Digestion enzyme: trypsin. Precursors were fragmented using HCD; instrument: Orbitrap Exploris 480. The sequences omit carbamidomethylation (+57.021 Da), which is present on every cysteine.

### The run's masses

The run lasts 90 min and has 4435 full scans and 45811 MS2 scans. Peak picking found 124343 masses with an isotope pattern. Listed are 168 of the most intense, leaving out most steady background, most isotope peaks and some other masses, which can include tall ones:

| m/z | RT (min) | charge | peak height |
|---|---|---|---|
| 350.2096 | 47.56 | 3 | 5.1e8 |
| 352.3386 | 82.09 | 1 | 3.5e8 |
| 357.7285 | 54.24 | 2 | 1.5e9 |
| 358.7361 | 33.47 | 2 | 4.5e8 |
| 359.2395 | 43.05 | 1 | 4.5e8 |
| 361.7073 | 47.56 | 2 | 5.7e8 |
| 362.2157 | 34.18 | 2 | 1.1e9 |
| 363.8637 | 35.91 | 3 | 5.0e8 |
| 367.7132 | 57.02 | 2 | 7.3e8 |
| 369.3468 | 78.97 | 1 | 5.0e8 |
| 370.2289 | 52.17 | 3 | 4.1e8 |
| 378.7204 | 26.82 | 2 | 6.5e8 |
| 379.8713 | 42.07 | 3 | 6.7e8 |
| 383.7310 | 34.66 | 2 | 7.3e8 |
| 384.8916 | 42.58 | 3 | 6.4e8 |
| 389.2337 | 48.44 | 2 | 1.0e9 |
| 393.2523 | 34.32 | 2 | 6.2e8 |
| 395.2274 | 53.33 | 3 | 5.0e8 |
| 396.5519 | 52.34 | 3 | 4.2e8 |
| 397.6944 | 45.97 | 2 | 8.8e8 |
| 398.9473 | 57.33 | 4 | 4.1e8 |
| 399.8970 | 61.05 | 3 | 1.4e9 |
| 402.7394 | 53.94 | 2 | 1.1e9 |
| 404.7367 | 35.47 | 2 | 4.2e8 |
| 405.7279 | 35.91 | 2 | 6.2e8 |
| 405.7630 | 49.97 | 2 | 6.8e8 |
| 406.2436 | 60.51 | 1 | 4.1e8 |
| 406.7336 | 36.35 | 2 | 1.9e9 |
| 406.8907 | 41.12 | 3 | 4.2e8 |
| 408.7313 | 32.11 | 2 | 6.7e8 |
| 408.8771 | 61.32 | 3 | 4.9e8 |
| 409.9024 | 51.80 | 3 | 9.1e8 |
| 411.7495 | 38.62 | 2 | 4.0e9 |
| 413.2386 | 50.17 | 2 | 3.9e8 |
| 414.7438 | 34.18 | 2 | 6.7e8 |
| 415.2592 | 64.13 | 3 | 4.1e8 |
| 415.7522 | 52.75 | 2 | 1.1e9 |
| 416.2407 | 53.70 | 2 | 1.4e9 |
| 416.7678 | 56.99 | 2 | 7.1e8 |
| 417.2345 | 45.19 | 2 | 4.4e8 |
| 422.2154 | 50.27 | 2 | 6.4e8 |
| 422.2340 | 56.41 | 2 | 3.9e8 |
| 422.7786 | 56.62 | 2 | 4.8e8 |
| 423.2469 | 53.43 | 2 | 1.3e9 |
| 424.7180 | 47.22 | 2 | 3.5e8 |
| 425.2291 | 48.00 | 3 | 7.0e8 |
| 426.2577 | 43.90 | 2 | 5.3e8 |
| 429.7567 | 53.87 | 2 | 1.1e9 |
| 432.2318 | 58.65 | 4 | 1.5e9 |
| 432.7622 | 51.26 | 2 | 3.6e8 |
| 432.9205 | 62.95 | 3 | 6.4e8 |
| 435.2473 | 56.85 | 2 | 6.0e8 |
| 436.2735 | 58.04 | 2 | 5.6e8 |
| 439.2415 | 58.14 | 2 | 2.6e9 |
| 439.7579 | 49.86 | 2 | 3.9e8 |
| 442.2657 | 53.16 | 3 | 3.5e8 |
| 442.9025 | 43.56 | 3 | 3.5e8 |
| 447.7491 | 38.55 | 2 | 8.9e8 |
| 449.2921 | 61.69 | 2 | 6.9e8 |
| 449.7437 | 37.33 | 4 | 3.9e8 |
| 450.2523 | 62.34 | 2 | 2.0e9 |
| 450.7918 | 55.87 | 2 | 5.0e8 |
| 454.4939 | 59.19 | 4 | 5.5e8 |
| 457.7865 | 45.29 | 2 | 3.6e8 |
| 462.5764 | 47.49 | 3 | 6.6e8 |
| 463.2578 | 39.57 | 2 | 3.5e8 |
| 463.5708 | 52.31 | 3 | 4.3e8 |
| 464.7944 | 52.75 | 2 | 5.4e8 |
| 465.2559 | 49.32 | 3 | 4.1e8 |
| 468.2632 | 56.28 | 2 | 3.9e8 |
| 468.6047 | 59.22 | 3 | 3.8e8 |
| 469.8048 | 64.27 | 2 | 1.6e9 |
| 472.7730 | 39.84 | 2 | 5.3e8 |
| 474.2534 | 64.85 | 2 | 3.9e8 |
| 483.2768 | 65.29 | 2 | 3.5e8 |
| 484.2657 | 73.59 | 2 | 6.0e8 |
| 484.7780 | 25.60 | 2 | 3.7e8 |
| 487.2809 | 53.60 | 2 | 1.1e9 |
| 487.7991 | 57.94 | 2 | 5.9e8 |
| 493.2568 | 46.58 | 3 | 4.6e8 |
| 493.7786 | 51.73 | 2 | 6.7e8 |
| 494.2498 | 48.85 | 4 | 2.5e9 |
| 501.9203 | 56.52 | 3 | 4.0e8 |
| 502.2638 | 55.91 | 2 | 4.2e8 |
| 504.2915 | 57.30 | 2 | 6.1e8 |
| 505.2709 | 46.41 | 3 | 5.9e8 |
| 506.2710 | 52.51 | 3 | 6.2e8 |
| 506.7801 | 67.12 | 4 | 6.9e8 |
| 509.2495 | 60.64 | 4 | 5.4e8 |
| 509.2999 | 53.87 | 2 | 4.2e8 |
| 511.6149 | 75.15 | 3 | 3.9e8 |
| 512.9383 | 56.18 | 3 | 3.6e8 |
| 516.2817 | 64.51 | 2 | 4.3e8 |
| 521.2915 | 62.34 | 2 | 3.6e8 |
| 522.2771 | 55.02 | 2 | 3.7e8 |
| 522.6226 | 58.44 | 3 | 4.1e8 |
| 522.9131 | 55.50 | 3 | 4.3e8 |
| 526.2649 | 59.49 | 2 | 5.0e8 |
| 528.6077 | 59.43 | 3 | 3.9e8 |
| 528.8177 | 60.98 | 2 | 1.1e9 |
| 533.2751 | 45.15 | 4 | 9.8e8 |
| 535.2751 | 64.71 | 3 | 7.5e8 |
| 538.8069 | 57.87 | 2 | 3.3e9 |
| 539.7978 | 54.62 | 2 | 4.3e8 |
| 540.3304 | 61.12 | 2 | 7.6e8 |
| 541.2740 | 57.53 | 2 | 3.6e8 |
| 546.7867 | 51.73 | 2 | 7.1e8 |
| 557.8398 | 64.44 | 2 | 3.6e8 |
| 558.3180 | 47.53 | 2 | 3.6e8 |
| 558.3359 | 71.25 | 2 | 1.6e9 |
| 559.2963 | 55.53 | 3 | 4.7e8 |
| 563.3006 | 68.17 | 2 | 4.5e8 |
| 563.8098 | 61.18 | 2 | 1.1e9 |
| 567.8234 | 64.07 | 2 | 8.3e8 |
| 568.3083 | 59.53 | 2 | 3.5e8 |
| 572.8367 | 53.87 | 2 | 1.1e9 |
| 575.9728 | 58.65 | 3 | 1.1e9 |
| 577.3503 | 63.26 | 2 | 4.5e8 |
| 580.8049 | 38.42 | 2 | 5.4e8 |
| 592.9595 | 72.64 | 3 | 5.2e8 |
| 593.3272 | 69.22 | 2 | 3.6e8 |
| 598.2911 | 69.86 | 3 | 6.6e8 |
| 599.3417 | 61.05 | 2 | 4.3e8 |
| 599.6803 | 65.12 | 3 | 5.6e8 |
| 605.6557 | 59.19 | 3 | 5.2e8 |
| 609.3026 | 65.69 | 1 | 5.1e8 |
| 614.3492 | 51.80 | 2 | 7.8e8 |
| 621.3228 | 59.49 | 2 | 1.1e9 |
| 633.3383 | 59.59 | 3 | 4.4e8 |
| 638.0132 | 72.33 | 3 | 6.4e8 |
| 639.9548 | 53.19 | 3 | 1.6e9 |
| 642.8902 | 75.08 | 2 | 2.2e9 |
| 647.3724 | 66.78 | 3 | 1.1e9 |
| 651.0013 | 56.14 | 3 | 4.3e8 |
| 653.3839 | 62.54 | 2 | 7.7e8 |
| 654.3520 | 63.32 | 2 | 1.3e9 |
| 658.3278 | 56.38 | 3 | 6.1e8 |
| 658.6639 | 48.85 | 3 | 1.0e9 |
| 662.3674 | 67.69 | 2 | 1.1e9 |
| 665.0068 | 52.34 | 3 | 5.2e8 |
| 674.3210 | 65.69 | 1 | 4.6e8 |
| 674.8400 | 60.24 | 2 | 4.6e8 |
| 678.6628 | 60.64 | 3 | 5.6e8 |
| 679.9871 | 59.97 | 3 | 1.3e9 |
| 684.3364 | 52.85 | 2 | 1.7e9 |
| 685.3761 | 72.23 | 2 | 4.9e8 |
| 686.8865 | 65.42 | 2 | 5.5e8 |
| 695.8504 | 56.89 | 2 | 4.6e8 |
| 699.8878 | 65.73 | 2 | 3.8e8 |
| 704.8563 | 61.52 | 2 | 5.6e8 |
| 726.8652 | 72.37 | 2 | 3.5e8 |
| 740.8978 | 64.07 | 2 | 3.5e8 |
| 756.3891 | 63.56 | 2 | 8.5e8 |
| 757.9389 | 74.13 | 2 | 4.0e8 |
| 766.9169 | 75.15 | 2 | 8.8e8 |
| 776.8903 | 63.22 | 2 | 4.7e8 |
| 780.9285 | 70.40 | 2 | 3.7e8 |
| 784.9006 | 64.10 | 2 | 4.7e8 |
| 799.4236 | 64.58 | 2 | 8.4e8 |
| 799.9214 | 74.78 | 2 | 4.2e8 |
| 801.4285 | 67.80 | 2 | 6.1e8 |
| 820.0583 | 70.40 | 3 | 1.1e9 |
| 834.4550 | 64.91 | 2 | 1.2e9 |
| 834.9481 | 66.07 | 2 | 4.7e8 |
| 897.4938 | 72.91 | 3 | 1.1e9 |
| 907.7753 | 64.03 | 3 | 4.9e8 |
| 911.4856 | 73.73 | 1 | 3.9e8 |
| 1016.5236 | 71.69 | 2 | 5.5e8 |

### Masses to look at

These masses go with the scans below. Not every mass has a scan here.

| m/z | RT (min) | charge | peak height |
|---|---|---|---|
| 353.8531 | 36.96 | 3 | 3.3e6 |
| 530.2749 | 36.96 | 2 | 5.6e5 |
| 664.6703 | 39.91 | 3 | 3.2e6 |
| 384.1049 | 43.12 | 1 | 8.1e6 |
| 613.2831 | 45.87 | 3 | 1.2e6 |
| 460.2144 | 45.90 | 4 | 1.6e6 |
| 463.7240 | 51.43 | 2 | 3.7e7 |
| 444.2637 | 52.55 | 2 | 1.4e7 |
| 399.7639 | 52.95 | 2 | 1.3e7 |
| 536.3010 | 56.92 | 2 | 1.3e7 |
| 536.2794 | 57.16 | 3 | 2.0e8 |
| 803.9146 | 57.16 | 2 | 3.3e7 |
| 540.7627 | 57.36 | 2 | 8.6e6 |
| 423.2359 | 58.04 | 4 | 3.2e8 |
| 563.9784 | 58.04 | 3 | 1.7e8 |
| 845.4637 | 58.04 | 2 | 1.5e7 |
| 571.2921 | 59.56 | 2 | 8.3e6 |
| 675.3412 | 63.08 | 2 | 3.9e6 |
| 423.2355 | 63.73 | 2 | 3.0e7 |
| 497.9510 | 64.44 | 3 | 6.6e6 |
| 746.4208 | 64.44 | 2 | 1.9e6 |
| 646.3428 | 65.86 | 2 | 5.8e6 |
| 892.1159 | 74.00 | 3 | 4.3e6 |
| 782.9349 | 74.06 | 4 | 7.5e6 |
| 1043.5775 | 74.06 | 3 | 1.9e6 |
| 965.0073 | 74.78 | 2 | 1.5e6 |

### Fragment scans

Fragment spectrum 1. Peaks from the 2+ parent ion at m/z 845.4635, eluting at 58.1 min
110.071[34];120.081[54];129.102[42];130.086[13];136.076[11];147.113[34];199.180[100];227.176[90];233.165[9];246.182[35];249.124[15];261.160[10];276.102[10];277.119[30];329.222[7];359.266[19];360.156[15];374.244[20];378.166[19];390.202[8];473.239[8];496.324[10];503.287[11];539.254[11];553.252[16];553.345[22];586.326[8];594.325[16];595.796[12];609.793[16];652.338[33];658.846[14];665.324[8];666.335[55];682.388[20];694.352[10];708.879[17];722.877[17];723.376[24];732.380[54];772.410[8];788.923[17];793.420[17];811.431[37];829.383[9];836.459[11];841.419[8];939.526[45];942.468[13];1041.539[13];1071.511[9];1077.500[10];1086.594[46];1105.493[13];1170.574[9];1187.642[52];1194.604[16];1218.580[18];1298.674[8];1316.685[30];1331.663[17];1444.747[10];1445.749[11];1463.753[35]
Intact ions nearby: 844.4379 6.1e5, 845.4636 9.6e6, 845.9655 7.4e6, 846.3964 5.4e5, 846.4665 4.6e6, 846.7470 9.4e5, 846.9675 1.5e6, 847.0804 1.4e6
Explained peaks: immonium H 110.071 | immonium F 120.081 | y1-H2O 129.102 | y1-NH3 130.086 | y1 147.113 | a2 199.180 | b2 227.176 | int(LF-CO) 233.165 | y2 246.182 | int(TF) 249.124 | int(LF) 261.160 | int(FE) 277.119 | y3 359.266 | int(FET-H2O) 360.156 | b3 374.244 | int(FET) 378.166 | int(LFE) 390.202 | y4 496.324 | b4 503.287 | y5 553.345 | b5-H2O 586.326 | y10^2 594.325 | y11^2 658.846 | b11^2 666.335 | y6 682.388 | b12^2 722.877 | y12-H2O^2 723.376 | y12^2 732.380 | b13^2 772.410 | y13^2 788.923 | y7-H2O 793.420 | y7 811.431 | p-H2O^2 836.459 | y8 939.526 | y9 1086.594 | y10 1187.642 | b10 1194.604 | y11-H2O 1298.674 | y11 1316.685 | b11 1331.663 | b12 1444.747 | y12-H2O 1445.749 | y12 1463.753
Proposed peptides:
  LLFETFKEEGHLVK (99%)

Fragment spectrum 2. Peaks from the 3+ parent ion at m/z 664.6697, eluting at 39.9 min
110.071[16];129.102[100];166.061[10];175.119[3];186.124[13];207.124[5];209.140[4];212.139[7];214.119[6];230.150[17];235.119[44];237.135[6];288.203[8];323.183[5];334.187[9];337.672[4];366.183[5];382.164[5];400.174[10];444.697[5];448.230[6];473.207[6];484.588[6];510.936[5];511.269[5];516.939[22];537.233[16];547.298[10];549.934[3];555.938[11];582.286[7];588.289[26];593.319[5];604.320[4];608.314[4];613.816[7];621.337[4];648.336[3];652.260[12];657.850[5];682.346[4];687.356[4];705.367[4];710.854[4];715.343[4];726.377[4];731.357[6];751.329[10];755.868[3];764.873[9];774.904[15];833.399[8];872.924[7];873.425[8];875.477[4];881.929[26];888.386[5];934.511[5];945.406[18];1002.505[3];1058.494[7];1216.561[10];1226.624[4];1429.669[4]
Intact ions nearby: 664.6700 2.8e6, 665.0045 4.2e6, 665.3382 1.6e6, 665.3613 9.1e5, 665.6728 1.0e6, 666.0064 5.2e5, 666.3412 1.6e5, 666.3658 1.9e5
Explained peaks: none made
Proposed peptides: unassigned

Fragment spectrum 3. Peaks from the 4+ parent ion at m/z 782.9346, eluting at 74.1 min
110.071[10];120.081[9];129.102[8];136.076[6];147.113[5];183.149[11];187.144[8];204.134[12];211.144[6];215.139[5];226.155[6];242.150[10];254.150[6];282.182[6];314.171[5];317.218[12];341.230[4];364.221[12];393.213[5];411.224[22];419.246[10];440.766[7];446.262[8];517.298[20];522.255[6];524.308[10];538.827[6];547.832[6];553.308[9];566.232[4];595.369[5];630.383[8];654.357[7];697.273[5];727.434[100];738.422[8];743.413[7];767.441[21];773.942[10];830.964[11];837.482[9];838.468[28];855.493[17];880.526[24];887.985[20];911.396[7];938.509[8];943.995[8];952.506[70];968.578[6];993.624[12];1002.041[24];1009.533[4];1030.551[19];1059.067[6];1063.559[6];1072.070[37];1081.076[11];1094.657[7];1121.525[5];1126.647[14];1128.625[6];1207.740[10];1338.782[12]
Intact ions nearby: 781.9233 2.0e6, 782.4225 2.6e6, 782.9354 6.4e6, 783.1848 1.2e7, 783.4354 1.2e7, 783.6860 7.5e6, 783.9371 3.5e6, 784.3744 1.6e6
Explained peaks: immonium H 110.071 | y1-H2O 129.102 | y1 147.113 | int(PI-CO) 183.149 | int(TI-CO) 187.144 | y2 204.134 | int(PI) 211.144 | int(TI) 215.139 | int(IQ) 242.150 | int(PIA) 282.182 | int(IAE) 314.171 | y3 317.218 | b3 341.230 | y7^2 364.221 | int(PIAE) 411.224 | y8-H2O^2 419.246 | b8^2 440.766 | y4 446.262 | y5 517.298 | int(PIAEI) 524.308 | b10-H2O^2 538.827 | b10^2 547.832 | b5 553.308 | b11-H2O^2 595.369 | y6 630.383 | b6 654.357 | y7 727.434 | b13^2 738.422 | b7 767.441 | b14^2 773.942 | b15^2 830.964 | y8-H2O 837.482 | y8-NH3 838.468 | y8 855.493 | b8 880.526 | b16^2 887.985 | b17-NH3^2 943.995 | b17^2 952.506 | y9 968.578 | b18^2 1002.041 | b19^2 1030.551 | b20-H2O^2 1072.070 | b20^2 1081.076 | b10 1094.657 | y11 1126.647 | b11 1207.740 | b12 1338.782
Proposed peptides:
  AIRPDTILITIMHANNEVGTIQPIAEIGK (99%)

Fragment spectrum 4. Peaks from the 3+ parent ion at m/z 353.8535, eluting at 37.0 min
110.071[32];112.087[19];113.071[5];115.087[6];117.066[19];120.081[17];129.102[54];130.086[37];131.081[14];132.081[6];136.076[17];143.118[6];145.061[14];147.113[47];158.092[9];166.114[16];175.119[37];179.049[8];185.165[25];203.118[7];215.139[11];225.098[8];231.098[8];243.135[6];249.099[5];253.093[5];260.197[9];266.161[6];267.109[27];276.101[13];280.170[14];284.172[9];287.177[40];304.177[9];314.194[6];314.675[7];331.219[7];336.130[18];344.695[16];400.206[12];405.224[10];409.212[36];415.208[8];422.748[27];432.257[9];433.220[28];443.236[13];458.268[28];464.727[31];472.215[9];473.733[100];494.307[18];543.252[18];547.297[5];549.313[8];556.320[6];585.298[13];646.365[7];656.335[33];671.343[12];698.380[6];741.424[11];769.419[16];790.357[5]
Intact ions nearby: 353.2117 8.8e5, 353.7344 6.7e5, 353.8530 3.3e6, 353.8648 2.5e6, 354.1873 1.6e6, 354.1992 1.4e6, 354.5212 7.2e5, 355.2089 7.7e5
Explained peaks: immonium R-NH3 112.087 | y1-NH3 158.092 | y2^2 166.114 | y1 175.119 | a2 215.139 | b2 243.135 | y4^2 287.177 | y2-NH3 314.194 | y2 331.219 | y5^2 344.695 | y6-H2O^2 400.206 | y6^2 409.212 | y3-NH3 443.236 | y7-H2O^2 464.727 | y7^2 473.733 | y4-NH3 556.320 | y5-NH3 671.343
Proposed peptides:
  IEEDLERR (99%)

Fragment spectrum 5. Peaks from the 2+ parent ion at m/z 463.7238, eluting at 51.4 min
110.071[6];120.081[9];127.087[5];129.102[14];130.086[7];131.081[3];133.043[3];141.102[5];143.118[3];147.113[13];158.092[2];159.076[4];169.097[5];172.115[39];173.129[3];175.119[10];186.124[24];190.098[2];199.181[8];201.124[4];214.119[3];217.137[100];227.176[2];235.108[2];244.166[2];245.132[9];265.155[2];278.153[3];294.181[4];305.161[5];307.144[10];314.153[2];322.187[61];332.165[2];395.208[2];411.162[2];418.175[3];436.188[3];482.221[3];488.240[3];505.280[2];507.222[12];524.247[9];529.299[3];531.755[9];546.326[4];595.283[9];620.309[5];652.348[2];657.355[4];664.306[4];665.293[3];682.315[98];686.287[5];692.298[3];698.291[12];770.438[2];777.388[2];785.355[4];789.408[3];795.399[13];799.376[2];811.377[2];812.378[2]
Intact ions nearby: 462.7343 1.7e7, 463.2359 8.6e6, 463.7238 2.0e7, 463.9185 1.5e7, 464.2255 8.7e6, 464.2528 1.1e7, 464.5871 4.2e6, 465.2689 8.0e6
Explained peaks: immonium F 120.081 | int(SA-CO) 131.081 | y1-NH3 158.092 | int(SA) 159.076 | int(IS-CO) 173.129 | y1 175.119 | int(IS) 201.124 | a2 217.137 | b2 245.132 | y2-NH3 305.161 | b3-H2O 314.153 | y2 322.187 | b3 332.165 | y4-NH3 507.222 | y4 524.247 | y5 595.283 | y6-H2O 664.306 | y6-NH3 665.293 | y6 682.315 | y7-H2O 777.388 | y7 795.399
Proposed peptides:
  MISASDFR (99%)
Probable co-eluting peptide: KITADQLLAECK [z=3] - y1 147.113 | y2 307.144 | y3 436.188 | b5 529.299 | y5 620.309 | b6 657.355 | b7 770.438

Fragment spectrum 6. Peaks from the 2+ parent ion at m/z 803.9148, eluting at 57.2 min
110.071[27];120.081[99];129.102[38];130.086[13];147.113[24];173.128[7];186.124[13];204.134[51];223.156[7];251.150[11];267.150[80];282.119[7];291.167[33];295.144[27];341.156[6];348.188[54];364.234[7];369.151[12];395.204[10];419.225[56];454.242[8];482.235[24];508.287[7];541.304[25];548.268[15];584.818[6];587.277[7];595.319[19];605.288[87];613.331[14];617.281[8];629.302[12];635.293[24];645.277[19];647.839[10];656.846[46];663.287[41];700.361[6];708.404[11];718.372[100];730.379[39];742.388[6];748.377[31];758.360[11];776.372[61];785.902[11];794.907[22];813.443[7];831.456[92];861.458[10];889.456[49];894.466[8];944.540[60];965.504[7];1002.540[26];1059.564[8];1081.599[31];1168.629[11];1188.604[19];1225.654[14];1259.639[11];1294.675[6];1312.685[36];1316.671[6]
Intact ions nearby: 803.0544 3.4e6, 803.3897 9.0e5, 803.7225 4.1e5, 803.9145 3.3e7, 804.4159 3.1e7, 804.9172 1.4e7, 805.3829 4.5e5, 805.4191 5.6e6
Explained peaks: immonium H 110.071 | immonium F 120.081 | y1-H2O 129.102 | y1-NH3 130.086 | y1 147.113 | y2-H2O 186.124 | y2 204.134 | int(HL-CO) 223.156 | int(HL) 251.150 | a2 267.150 | int(GSH) 282.119 | y3 291.167 | b2 295.144 | y4 348.188 | int(HLI) 364.234 | int(SGSH) 369.151 | int(GSHL) 395.204 | y5 419.225 | y11^2 541.304 | y6 548.268 | y12^2 584.818 | y7-H2O 587.277 | y7 605.288 | y13^2 613.331 | a6 635.293 | b6-H2O 645.277 | y14-H2O^2 647.839 | y14^2 656.846 | b6 663.287 | y8-H2O 700.361 | y8 718.372 | y15^2 730.379 | a7 748.377 | b7-H2O 758.360 | b7 776.372 | p-H2O^2 794.907 | y9-H2O 813.443 | y9 831.456 | a8 861.458 | b8 889.456 | y10 944.540 | b9 1002.540 | b10 1059.564 | y11 1081.599 | y12 1168.629 | b11 1188.604 | y13 1225.654 | b12 1259.639 | y14-H2O 1294.675 | y14 1312.685 | b13 1316.671
Proposed peptides:
  FFSGSHLILGEAGSGK (99%)

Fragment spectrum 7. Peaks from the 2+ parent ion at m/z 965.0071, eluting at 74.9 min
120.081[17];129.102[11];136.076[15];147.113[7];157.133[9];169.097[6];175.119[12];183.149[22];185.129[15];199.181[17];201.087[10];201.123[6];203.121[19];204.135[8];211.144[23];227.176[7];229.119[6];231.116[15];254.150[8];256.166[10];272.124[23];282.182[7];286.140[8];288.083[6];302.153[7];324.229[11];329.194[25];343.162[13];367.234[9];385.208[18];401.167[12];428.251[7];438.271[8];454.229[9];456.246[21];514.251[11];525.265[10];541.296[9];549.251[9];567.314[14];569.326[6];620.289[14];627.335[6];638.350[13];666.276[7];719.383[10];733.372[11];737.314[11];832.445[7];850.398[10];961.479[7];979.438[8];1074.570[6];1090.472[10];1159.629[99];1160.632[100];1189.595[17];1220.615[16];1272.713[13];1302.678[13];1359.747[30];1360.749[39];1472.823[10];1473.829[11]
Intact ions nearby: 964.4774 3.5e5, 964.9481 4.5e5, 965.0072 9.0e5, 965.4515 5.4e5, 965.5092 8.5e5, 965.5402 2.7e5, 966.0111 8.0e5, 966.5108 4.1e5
Explained peaks: y1-H2O 129.102 | y1 147.113 | a2 199.181 | y2 204.135 | b2 227.176 | b5 514.251 | y5 549.251 | y6 620.289 | b6 627.335 | y7 733.372 | y8 832.445 | y9 961.479 | y10 1074.570 | y11 1189.595 | y12 1302.678
Proposed peptides:
  LLDDGLIDLEVIASEEGK (90%)

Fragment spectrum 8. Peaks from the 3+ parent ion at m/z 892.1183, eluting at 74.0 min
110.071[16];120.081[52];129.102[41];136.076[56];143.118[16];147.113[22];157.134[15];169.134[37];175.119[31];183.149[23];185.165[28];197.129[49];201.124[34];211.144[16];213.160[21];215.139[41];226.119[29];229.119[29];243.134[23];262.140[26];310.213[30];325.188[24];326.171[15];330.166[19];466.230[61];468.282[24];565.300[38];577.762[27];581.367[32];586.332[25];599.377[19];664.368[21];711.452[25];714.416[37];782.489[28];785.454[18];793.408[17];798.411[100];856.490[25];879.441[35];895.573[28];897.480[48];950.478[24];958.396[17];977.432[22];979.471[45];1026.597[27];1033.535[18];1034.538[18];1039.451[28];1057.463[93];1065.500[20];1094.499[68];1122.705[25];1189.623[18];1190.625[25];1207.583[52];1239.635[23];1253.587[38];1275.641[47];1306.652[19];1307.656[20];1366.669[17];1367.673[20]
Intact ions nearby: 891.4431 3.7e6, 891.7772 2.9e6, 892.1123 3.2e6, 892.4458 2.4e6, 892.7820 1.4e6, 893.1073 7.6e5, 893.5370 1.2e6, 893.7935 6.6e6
Explained peaks: immonium H 110.071 | immonium F 120.081 | y1-H2O 129.102 | y1 147.113 | a2 215.139 | b2 243.134 | y2 262.140 | int(PVL) 310.213 | y4 466.230 | y5 565.300 | b11^2 577.762 | y6 664.368 | y7 793.408 | b9 958.396 | y9 979.471 | b10-H2O 1039.451 | b10 1057.463 | y10 1094.499 | y11 1207.583 | b12 1253.587 | y12 1306.652 | y12 isotope 1307.656 | b13 1366.669 | b13 isotope 1367.673
Proposed peptides:
  ELMAMGHMGVPVLVIDGEEVVGFDK at M+2 (90%)

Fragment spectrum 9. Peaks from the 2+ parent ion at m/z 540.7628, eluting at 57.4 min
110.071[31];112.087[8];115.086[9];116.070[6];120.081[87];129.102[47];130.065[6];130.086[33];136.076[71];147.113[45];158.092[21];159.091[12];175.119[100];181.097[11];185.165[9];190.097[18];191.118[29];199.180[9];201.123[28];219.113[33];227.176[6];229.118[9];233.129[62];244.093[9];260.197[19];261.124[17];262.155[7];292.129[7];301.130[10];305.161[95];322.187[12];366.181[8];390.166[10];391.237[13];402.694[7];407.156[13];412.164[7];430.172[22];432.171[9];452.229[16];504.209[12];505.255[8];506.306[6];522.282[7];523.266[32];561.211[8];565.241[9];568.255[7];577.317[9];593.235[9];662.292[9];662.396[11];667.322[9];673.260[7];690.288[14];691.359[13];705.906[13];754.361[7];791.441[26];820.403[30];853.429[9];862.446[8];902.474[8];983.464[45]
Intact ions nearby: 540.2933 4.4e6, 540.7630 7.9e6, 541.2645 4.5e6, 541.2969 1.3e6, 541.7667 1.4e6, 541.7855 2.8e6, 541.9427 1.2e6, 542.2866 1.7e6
Explained peaks: y1-H2O 129.102 | y1-NH3 130.086 | immonium Y 136.076 | y1 147.113 | immonium W 159.091 | a2 233.129 | y2 260.197 | b2 261.124 | b3 390.166 | y3 391.237 | int(YEN) 407.156 | int(ENW-H2O) 412.164 | int(ENW) 430.172 | int(NWM) 432.171 | b4 504.209 | int(ENWM) 561.211 | y4 577.317 | int(YENW) 593.235 | a5 662.292 | b5-NH3 673.260 | b5 690.288 | y5 691.359 | y6 820.403 | y7 983.464
Proposed peptides:
  PYENWMIK (99%)

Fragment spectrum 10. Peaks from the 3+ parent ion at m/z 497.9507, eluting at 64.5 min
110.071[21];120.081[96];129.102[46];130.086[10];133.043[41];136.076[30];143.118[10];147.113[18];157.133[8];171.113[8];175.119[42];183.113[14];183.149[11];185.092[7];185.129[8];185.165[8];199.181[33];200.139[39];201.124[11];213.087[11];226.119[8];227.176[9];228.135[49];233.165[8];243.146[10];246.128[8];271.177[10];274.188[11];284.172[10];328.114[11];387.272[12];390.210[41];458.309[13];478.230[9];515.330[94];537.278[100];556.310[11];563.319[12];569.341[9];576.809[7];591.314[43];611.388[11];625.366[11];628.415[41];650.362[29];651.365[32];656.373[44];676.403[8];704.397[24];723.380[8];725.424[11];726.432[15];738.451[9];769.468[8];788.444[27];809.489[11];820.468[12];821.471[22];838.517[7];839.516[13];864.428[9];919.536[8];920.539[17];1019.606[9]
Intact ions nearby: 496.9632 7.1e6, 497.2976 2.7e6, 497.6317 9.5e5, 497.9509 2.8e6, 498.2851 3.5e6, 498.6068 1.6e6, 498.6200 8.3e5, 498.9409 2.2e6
Explained peaks: immonium C(cam) 133.043 | immonium Y 136.076 | y1 175.119 | y2-NH3 271.177 | y3 387.272 | y4 458.309 | b4 478.230 | y5 515.330 | a5 563.319 | b5 591.314 | y6-NH3 611.388 | y6 628.415 | b12-H2O^2 650.362 | a6 676.403 | b6 704.397 | y7 788.444 | b7 864.428
Proposed peptides:
  KYDAIICLGAVIR (99%)
Probable co-eluting peptide: NINKVVGLIFSQR [z=3] - b2 228.135 | y3 390.210 | y4 537.278 | b5 569.341 | y7 820.468 | b8 838.517 | y8 919.536

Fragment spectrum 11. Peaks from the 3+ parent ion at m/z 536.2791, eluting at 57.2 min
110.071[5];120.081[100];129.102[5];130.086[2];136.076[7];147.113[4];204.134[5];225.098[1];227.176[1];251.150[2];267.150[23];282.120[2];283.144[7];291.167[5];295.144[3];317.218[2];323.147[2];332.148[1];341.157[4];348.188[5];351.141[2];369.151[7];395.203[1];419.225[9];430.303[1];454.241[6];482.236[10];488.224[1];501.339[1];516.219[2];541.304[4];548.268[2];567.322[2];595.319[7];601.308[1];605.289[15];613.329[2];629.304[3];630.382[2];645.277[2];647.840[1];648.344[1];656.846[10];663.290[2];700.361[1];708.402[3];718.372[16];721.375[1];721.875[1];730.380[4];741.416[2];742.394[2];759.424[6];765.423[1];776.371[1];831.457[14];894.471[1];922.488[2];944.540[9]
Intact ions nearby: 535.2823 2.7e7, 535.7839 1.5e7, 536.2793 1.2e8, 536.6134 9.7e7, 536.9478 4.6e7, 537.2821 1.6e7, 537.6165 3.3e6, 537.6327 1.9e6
Same neutral mass as scan 6, in a different charge state and at about the same time. Recurring here: scan 6's y7, y8, y9, y10, y11^2, y13^2, y14^2 and y15^2.
Explained peaks: immonium H 110.071 | immonium F 120.081 | y1-H2O 129.102 | y1-NH3 130.086 | y1 147.113 | y2 204.134 | int(SH) 225.098 | int(LI) 227.176 | int(HL) 251.150 | a2 267.150 | int(GSH) 282.120 | y3 291.167 | b2 295.144 | b6-H2O^2 323.147 | b6^2 332.148 | y4 348.188 | int(SGSH) 369.151 | int(GSHL) 395.203 | y5 419.225 | y11^2 541.304 | y6 548.268 | y7 605.289 | y13^2 613.329 | b6-H2O 645.277 | y14-H2O^2 647.840 | y14-H2O^2 isotope 648.344 | y14^2 656.846 | b6 663.290 | y8-H2O 700.361 | y8 718.372 | y15-H2O^2 721.375 | y15-H2O^2 isotope 721.875 | y15^2 730.380 | b7 776.371 | y9 831.457 | y10 944.540
Proposed peptides:
  FFSGSHLILGEAGSGK (99%)
Probable co-eluting peptide: FYEEALGLK [z=2] - y3 317.218 | y4 430.303 | y5 501.339 | y6 630.382 | y7 759.424 | y8 922.488

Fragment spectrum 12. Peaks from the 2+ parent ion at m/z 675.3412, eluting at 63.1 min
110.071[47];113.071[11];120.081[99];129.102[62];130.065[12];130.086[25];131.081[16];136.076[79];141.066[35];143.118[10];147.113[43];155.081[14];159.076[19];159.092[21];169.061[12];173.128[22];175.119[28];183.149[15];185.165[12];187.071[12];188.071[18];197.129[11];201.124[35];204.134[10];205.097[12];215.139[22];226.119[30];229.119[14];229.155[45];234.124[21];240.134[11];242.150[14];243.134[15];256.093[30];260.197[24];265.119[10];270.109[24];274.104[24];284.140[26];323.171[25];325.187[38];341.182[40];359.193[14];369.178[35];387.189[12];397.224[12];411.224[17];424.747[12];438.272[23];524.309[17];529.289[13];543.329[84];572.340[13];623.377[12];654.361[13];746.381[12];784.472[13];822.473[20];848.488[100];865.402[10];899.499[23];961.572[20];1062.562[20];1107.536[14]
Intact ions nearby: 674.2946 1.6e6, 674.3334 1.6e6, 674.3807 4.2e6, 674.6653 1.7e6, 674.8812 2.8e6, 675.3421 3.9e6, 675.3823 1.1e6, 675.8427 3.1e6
Explained peaks: y1-H2O 129.102 | y1-NH3 130.086 | a2 131.081 | immonium Y 136.076 | b2-H2O 141.066 | y1 147.113 | b2 159.076 | immonium W 159.092 | y2 260.197 | b3-H2O 270.109 | int(PWL) 397.224 | y4 543.329 | y5-NH3 654.361 | y6 784.472 | y7 899.499 | y8 1062.562
Proposed peptides:
  GTEYDLQPWLK (99%)

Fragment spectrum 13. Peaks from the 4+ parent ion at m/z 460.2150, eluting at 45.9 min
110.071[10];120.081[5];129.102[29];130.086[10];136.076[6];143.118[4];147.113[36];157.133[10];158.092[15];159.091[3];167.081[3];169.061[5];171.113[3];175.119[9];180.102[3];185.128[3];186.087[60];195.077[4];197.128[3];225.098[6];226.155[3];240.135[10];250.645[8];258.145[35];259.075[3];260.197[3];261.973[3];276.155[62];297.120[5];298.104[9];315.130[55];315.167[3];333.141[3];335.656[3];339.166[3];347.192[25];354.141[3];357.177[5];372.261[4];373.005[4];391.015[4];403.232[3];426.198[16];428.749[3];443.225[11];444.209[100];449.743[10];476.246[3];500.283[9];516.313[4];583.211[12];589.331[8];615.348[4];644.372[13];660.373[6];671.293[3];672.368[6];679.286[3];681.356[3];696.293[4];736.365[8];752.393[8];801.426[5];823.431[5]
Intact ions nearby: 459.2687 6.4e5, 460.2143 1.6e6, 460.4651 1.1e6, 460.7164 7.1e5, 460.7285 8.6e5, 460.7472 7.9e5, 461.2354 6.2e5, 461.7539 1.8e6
Explained peaks: immonium H 110.071 | y1-H2O 129.102 | y1-NH3 130.086 | y1 147.113 | immonium W 159.091 | b2 225.098 | b3 354.141 | y3 372.261 | y7^2 449.743 | b6 583.211 | y5 615.348 | b7 696.293 | y6 801.426
Proposed peptides:
  SHEGGDLEDPWNEPKK (90%)

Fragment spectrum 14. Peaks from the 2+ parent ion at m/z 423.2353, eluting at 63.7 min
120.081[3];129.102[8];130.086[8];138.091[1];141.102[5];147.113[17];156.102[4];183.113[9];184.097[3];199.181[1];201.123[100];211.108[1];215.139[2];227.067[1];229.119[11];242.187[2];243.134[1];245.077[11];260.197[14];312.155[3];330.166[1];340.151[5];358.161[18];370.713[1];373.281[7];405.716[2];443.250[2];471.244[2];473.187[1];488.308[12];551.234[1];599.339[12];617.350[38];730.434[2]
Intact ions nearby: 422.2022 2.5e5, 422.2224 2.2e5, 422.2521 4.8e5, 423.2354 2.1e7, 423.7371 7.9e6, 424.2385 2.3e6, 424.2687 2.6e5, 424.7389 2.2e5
Explained peaks: y1-H2O 129.102 | y1-NH3 130.086 | y1 147.113 | a2 201.123 | b2-H2O 211.108 | int(LE-CO) 215.139 | int(ED-H2O) 227.067 | b2 229.119 | y2-H2O 242.187 | int(LE) 243.134 | int(ED) 245.077 | y2 260.197 | a3 330.166 | b3-H2O 340.151 | b3 358.161 | y3 373.281 | int(LEDL) 471.244 | b4 473.187 | y4 488.308 | y5-H2O 599.339 | y5 617.350 | y6 730.434
Proposed peptides:
  DLEDLLK (99%)

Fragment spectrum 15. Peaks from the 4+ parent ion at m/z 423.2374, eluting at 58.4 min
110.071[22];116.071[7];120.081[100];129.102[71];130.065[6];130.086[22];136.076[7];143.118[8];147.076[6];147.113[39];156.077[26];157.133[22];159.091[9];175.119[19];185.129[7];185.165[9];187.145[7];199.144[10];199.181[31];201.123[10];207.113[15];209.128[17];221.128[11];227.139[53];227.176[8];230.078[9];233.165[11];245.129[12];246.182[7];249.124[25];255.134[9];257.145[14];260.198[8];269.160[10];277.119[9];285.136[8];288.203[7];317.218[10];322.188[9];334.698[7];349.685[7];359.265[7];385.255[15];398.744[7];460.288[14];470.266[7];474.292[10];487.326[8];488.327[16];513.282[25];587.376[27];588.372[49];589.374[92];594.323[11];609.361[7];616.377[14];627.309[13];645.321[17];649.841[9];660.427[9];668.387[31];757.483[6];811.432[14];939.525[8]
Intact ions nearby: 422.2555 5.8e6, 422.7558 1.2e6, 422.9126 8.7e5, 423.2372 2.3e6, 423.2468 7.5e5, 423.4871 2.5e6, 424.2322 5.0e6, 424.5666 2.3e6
Same neutral mass as scan 1, in a different charge state and at about the same time. The peaks in common include that scan's b2, y1, y2, y3, y7, y8 and y10^2.
Explained peaks: immonium H 110.071 | immonium F 120.081 | y1-H2O 129.102 | y1-NH3 130.086 | y1 147.113 | a2 199.181 | b2 227.176 | y2 246.182 | y3 359.265 | y8^2 470.266 | y10^2 594.323 | y11-H2O^2 649.841 | y7 811.432 | y8 939.525
Proposed peptides:
  LLFETFKEEGHLVK (99%)

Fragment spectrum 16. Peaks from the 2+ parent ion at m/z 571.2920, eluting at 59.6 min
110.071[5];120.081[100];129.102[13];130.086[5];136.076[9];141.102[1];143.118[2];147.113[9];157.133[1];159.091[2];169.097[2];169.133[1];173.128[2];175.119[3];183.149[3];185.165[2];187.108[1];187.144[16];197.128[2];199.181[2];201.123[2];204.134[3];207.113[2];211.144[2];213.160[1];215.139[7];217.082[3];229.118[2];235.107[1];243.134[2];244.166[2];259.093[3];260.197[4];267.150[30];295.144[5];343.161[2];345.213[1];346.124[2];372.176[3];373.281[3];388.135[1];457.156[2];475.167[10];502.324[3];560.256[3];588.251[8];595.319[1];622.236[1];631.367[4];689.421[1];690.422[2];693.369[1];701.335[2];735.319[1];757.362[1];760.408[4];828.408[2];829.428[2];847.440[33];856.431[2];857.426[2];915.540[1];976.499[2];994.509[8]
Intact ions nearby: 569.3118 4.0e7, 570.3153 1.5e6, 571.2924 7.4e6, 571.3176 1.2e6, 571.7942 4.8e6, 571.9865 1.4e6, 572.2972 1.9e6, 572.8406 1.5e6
Explained peaks: immonium F 120.081 | y1-H2O 129.102 | y1-NH3 130.086 | y1 147.113 | int(FS-CO) 207.113 | int(EL-CO) 215.139 | int(SE) 217.082 | int(FS) 235.107 | int(EL) 243.134 | int(EE) 259.093 | y2 260.197 | a2 267.150 | b2 295.144 | int(SEE) 346.124 | int(EEL) 372.176 | y3 373.281 | int(EEE) 388.135 | int(SEEE) 475.167 | y4 502.324 | y5 631.367 | y6 760.408 | y7-H2O 829.428 | y7 847.440 | y8-H2O 976.499 | y8 994.509
Proposed peptides:
  FFSEEELIK (99%)

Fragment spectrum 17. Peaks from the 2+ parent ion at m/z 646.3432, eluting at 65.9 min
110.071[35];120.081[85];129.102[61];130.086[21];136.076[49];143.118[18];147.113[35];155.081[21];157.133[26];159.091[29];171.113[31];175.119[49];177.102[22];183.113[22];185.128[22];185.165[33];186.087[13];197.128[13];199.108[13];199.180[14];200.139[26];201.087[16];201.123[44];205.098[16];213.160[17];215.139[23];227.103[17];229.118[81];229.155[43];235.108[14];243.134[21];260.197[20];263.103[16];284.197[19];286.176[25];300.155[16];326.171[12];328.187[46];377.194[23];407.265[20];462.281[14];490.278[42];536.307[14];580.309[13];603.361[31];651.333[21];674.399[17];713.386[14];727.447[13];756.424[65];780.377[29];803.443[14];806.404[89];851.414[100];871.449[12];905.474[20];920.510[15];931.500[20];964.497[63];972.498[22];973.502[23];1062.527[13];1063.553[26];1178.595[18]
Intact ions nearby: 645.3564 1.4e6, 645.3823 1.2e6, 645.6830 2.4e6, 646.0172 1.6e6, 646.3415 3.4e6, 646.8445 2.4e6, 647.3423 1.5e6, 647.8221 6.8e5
Explained peaks: immonium F 120.081 | y1-H2O 129.102 | y1-NH3 130.086 | y1 147.113 | a2 201.123 | b2 229.118 | y2 260.197 | int(VLA) 284.197 | y5^2 326.171 | b3 328.187 | y3 407.265 | y4 536.307 | y5 651.333 | y6 780.377 | y7 851.414 | y8 964.497 | y10 1178.595
Proposed peptides:
  LDVLAEDEFLK (99%)

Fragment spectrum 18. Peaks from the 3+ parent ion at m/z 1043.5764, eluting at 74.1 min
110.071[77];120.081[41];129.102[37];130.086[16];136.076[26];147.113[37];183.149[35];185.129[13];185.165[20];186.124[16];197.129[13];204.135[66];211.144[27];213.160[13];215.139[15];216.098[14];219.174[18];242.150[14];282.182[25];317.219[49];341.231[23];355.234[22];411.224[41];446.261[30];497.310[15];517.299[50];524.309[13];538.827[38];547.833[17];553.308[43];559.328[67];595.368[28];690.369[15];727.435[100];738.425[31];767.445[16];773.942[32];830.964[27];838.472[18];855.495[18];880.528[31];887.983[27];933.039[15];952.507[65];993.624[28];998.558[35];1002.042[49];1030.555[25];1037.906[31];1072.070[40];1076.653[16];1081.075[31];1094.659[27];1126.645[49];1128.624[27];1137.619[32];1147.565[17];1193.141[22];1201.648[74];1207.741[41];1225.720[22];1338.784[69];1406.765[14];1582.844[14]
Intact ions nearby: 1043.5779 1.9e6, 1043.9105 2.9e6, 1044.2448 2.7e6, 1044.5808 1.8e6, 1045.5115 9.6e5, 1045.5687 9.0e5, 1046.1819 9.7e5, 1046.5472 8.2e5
Same neutral mass as scan 3, at another charge and at about the same time. Shared peaks include that scan's y1, y2, y3, y4, y5, y7, y8 and y11.
Explained peaks: immonium H 110.071 | y1-H2O 129.102 | y1-NH3 130.086 | y1 147.113 | int(PI-CO) 183.149 | b2 185.129 | y2-H2O 186.124 | int(TI-H2O) 197.129 | y2 204.135 | int(PI) 211.144 | int(TI) 215.139 | int(IQ) 242.150 | int(PIA) 282.182 | y3 317.219 | b3 341.231 | int(PIAE) 411.224 | y4 446.261 | b9^2 497.310 | y5 517.299 | int(PIAEI) 524.309 | b10-H2O^2 538.827 | b10^2 547.833 | b5 553.308 | b11-H2O^2 595.368 | y7 727.435 | b13^2 738.425 | b7 767.445 | b14^2 773.942 | b15^2 830.964 | y8-NH3 838.472 | y8 855.495 | b8 880.528 | b16^2 887.983 | b17^2 952.507 | b18^2 1002.042 | b19^2 1030.555 | p-NH3^3 1037.906 | b20-H2O^2 1072.070 | b10-H2O 1076.653 | b20^2 1081.075 | b10 1094.659 | y11 1126.645 | b21-H2O^2 1128.624 | b21^2 1137.619 | b22-NH3^2 1193.141 | b22^2 1201.648 | b11 1207.741 | y12 1225.720 | b12 1338.784 | b26^2 1406.765 | y15 1582.844
Proposed peptides:
  AIRPDTILITIMHANNEVGTIQPIAEIGK (99%)

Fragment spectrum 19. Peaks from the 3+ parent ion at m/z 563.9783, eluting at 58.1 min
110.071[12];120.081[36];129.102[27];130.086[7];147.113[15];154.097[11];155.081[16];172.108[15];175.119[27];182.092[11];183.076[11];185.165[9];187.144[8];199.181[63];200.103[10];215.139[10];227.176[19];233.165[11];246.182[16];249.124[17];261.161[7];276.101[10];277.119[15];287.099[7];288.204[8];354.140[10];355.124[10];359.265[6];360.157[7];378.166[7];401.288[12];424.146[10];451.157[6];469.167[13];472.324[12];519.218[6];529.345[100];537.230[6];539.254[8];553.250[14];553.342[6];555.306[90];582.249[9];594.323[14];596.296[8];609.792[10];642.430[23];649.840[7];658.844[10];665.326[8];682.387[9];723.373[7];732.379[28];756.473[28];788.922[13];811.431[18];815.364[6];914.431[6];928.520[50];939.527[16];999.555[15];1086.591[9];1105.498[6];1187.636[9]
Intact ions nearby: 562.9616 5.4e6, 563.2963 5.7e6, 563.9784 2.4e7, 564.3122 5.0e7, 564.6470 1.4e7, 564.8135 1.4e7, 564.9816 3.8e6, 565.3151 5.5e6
Same neutral mass as scan 1, in a different charge state and at about the same time. Shared peaks include that scan's y7, y8, y9, y10, y10^2, y11^2, y12^2 and y13^2.
Explained peaks: immonium H 110.071 | immonium F 120.081 | y1-H2O 129.102 | y1-NH3 130.086 | y1 147.113 | a2 199.181 | b2 227.176 | y2 246.182 | y3 359.265 | int(FET-H2O) 360.157 | int(FET) 378.166 | y5 553.342 | y10^2 594.323 | y11-H2O^2 649.840 | y11^2 658.844 | y6 682.387 | y12-H2O^2 723.373 | y12^2 732.379 | y13^2 788.922 | y7 811.431 | y8 939.527 | y9 1086.591 | y10 1187.636
Proposed peptides:
  LLFETFKEEGHLVK (99%)

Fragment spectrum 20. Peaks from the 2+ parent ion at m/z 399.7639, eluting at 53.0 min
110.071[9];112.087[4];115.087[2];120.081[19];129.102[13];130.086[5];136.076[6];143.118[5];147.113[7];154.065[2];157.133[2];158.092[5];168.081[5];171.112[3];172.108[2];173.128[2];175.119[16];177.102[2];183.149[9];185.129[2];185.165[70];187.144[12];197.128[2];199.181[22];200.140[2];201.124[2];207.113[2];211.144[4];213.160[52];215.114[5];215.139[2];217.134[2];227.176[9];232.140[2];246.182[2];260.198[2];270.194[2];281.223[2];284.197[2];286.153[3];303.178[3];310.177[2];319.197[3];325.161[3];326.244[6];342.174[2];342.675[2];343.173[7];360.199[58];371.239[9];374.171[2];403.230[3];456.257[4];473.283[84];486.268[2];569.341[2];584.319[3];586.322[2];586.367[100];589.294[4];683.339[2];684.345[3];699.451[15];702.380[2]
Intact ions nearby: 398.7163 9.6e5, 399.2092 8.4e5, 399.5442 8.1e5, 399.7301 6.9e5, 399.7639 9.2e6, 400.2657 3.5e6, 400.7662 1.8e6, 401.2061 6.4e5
Explained peaks: immonium R-NH3 112.087 | int(IG-CO) 143.118 | y1-NH3 158.092 | int(IG) 171.112 | y1 175.119 | a2 185.165 | int(LI-CO) 199.181 | b2 213.160 | y2-NH3 215.114 | int(LI) 227.176 | y2 232.140 | int(IIG) 284.197 | y3-NH3 286.153 | y3 303.178 | b3 326.244 | y4-NH3 343.173 | y4 360.199 | y5-NH3 456.257 | y5 473.283 | y6-NH3 569.341 | y6 586.367 | y7 699.451
Proposed peptides:
  VLIIGAGR (99%)

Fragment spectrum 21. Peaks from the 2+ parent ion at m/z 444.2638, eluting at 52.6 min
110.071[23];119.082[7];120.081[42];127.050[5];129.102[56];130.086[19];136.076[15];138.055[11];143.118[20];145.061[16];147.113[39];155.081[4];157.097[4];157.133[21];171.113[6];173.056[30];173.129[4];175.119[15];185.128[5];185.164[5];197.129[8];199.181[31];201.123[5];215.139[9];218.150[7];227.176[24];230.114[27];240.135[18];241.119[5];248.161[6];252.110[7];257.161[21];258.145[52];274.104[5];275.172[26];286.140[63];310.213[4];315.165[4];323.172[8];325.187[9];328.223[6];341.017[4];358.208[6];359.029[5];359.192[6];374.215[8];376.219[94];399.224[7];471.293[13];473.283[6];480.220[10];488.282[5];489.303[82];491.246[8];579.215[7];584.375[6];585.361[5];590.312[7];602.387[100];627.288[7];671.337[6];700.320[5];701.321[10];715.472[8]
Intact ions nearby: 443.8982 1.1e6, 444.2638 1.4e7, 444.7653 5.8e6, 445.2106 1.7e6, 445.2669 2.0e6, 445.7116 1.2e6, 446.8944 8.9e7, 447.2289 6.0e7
Explained peaks: y1-H2O 129.102 | y1-NH3 130.086 | y1 147.113 | y2-NH3 201.123 | y2 218.150 | a3 258.145 | b3 286.140 | b4 399.224 | y5-H2O 471.293 | y5 489.303 | y6-H2O 584.375 | y6-NH3 585.361 | y6 602.387
Proposed peptides:
  ADVLAISAK (40%)
  ADVLIASAK (10%)
Probable co-eluting peptide: HNVEFLVSDAAK [z=3] - b2 252.110 | b4 480.220 | y5 491.246 | y6 590.312 | b5 627.288

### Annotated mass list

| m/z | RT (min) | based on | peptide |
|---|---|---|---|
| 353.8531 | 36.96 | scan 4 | IEEDLERR |
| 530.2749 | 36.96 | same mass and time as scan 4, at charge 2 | IEEDLERR |
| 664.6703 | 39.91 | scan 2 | unlabelled |
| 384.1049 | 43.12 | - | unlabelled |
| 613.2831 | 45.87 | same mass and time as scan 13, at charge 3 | SHEGGDLEDPWNEPKK |
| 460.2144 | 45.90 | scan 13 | SHEGGDLEDPWNEPKK |
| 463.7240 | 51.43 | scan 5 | MISASDFR |
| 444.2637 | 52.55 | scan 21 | ADVLAISAK (only a guess) |
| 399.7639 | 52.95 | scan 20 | VLIIGAGR |
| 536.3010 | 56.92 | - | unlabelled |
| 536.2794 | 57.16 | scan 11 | FFSGSHLILGEAGSGK |
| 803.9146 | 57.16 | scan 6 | FFSGSHLILGEAGSGK |
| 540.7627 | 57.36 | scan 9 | PYENWMIK |
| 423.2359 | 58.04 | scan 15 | LLFETFKEEGHLVK |
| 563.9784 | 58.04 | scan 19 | LLFETFKEEGHLVK |
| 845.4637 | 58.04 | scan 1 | LLFETFKEEGHLVK |
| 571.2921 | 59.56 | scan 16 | FFSEEELIK |
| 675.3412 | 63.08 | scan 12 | GTEYDLQPWLK |
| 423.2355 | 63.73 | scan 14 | DLEDLLK |
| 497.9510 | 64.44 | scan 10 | KYDAIICLGAVIR |
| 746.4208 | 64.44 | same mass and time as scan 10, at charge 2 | KYDAIICLGAVIR |
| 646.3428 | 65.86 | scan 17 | LDVLAEDEFLK |
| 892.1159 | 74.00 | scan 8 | ELMAMGHMGVPVLVIDGEEVVGFDK at M+2 |
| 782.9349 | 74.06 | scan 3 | AIRPDTILITIMHANNEVGTIQPIAEIGK |
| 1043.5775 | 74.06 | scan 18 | AIRPDTILITIMHANNEVGTIQPIAEIGK |
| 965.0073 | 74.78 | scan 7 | LLDDGLIDLEVIASEEGK |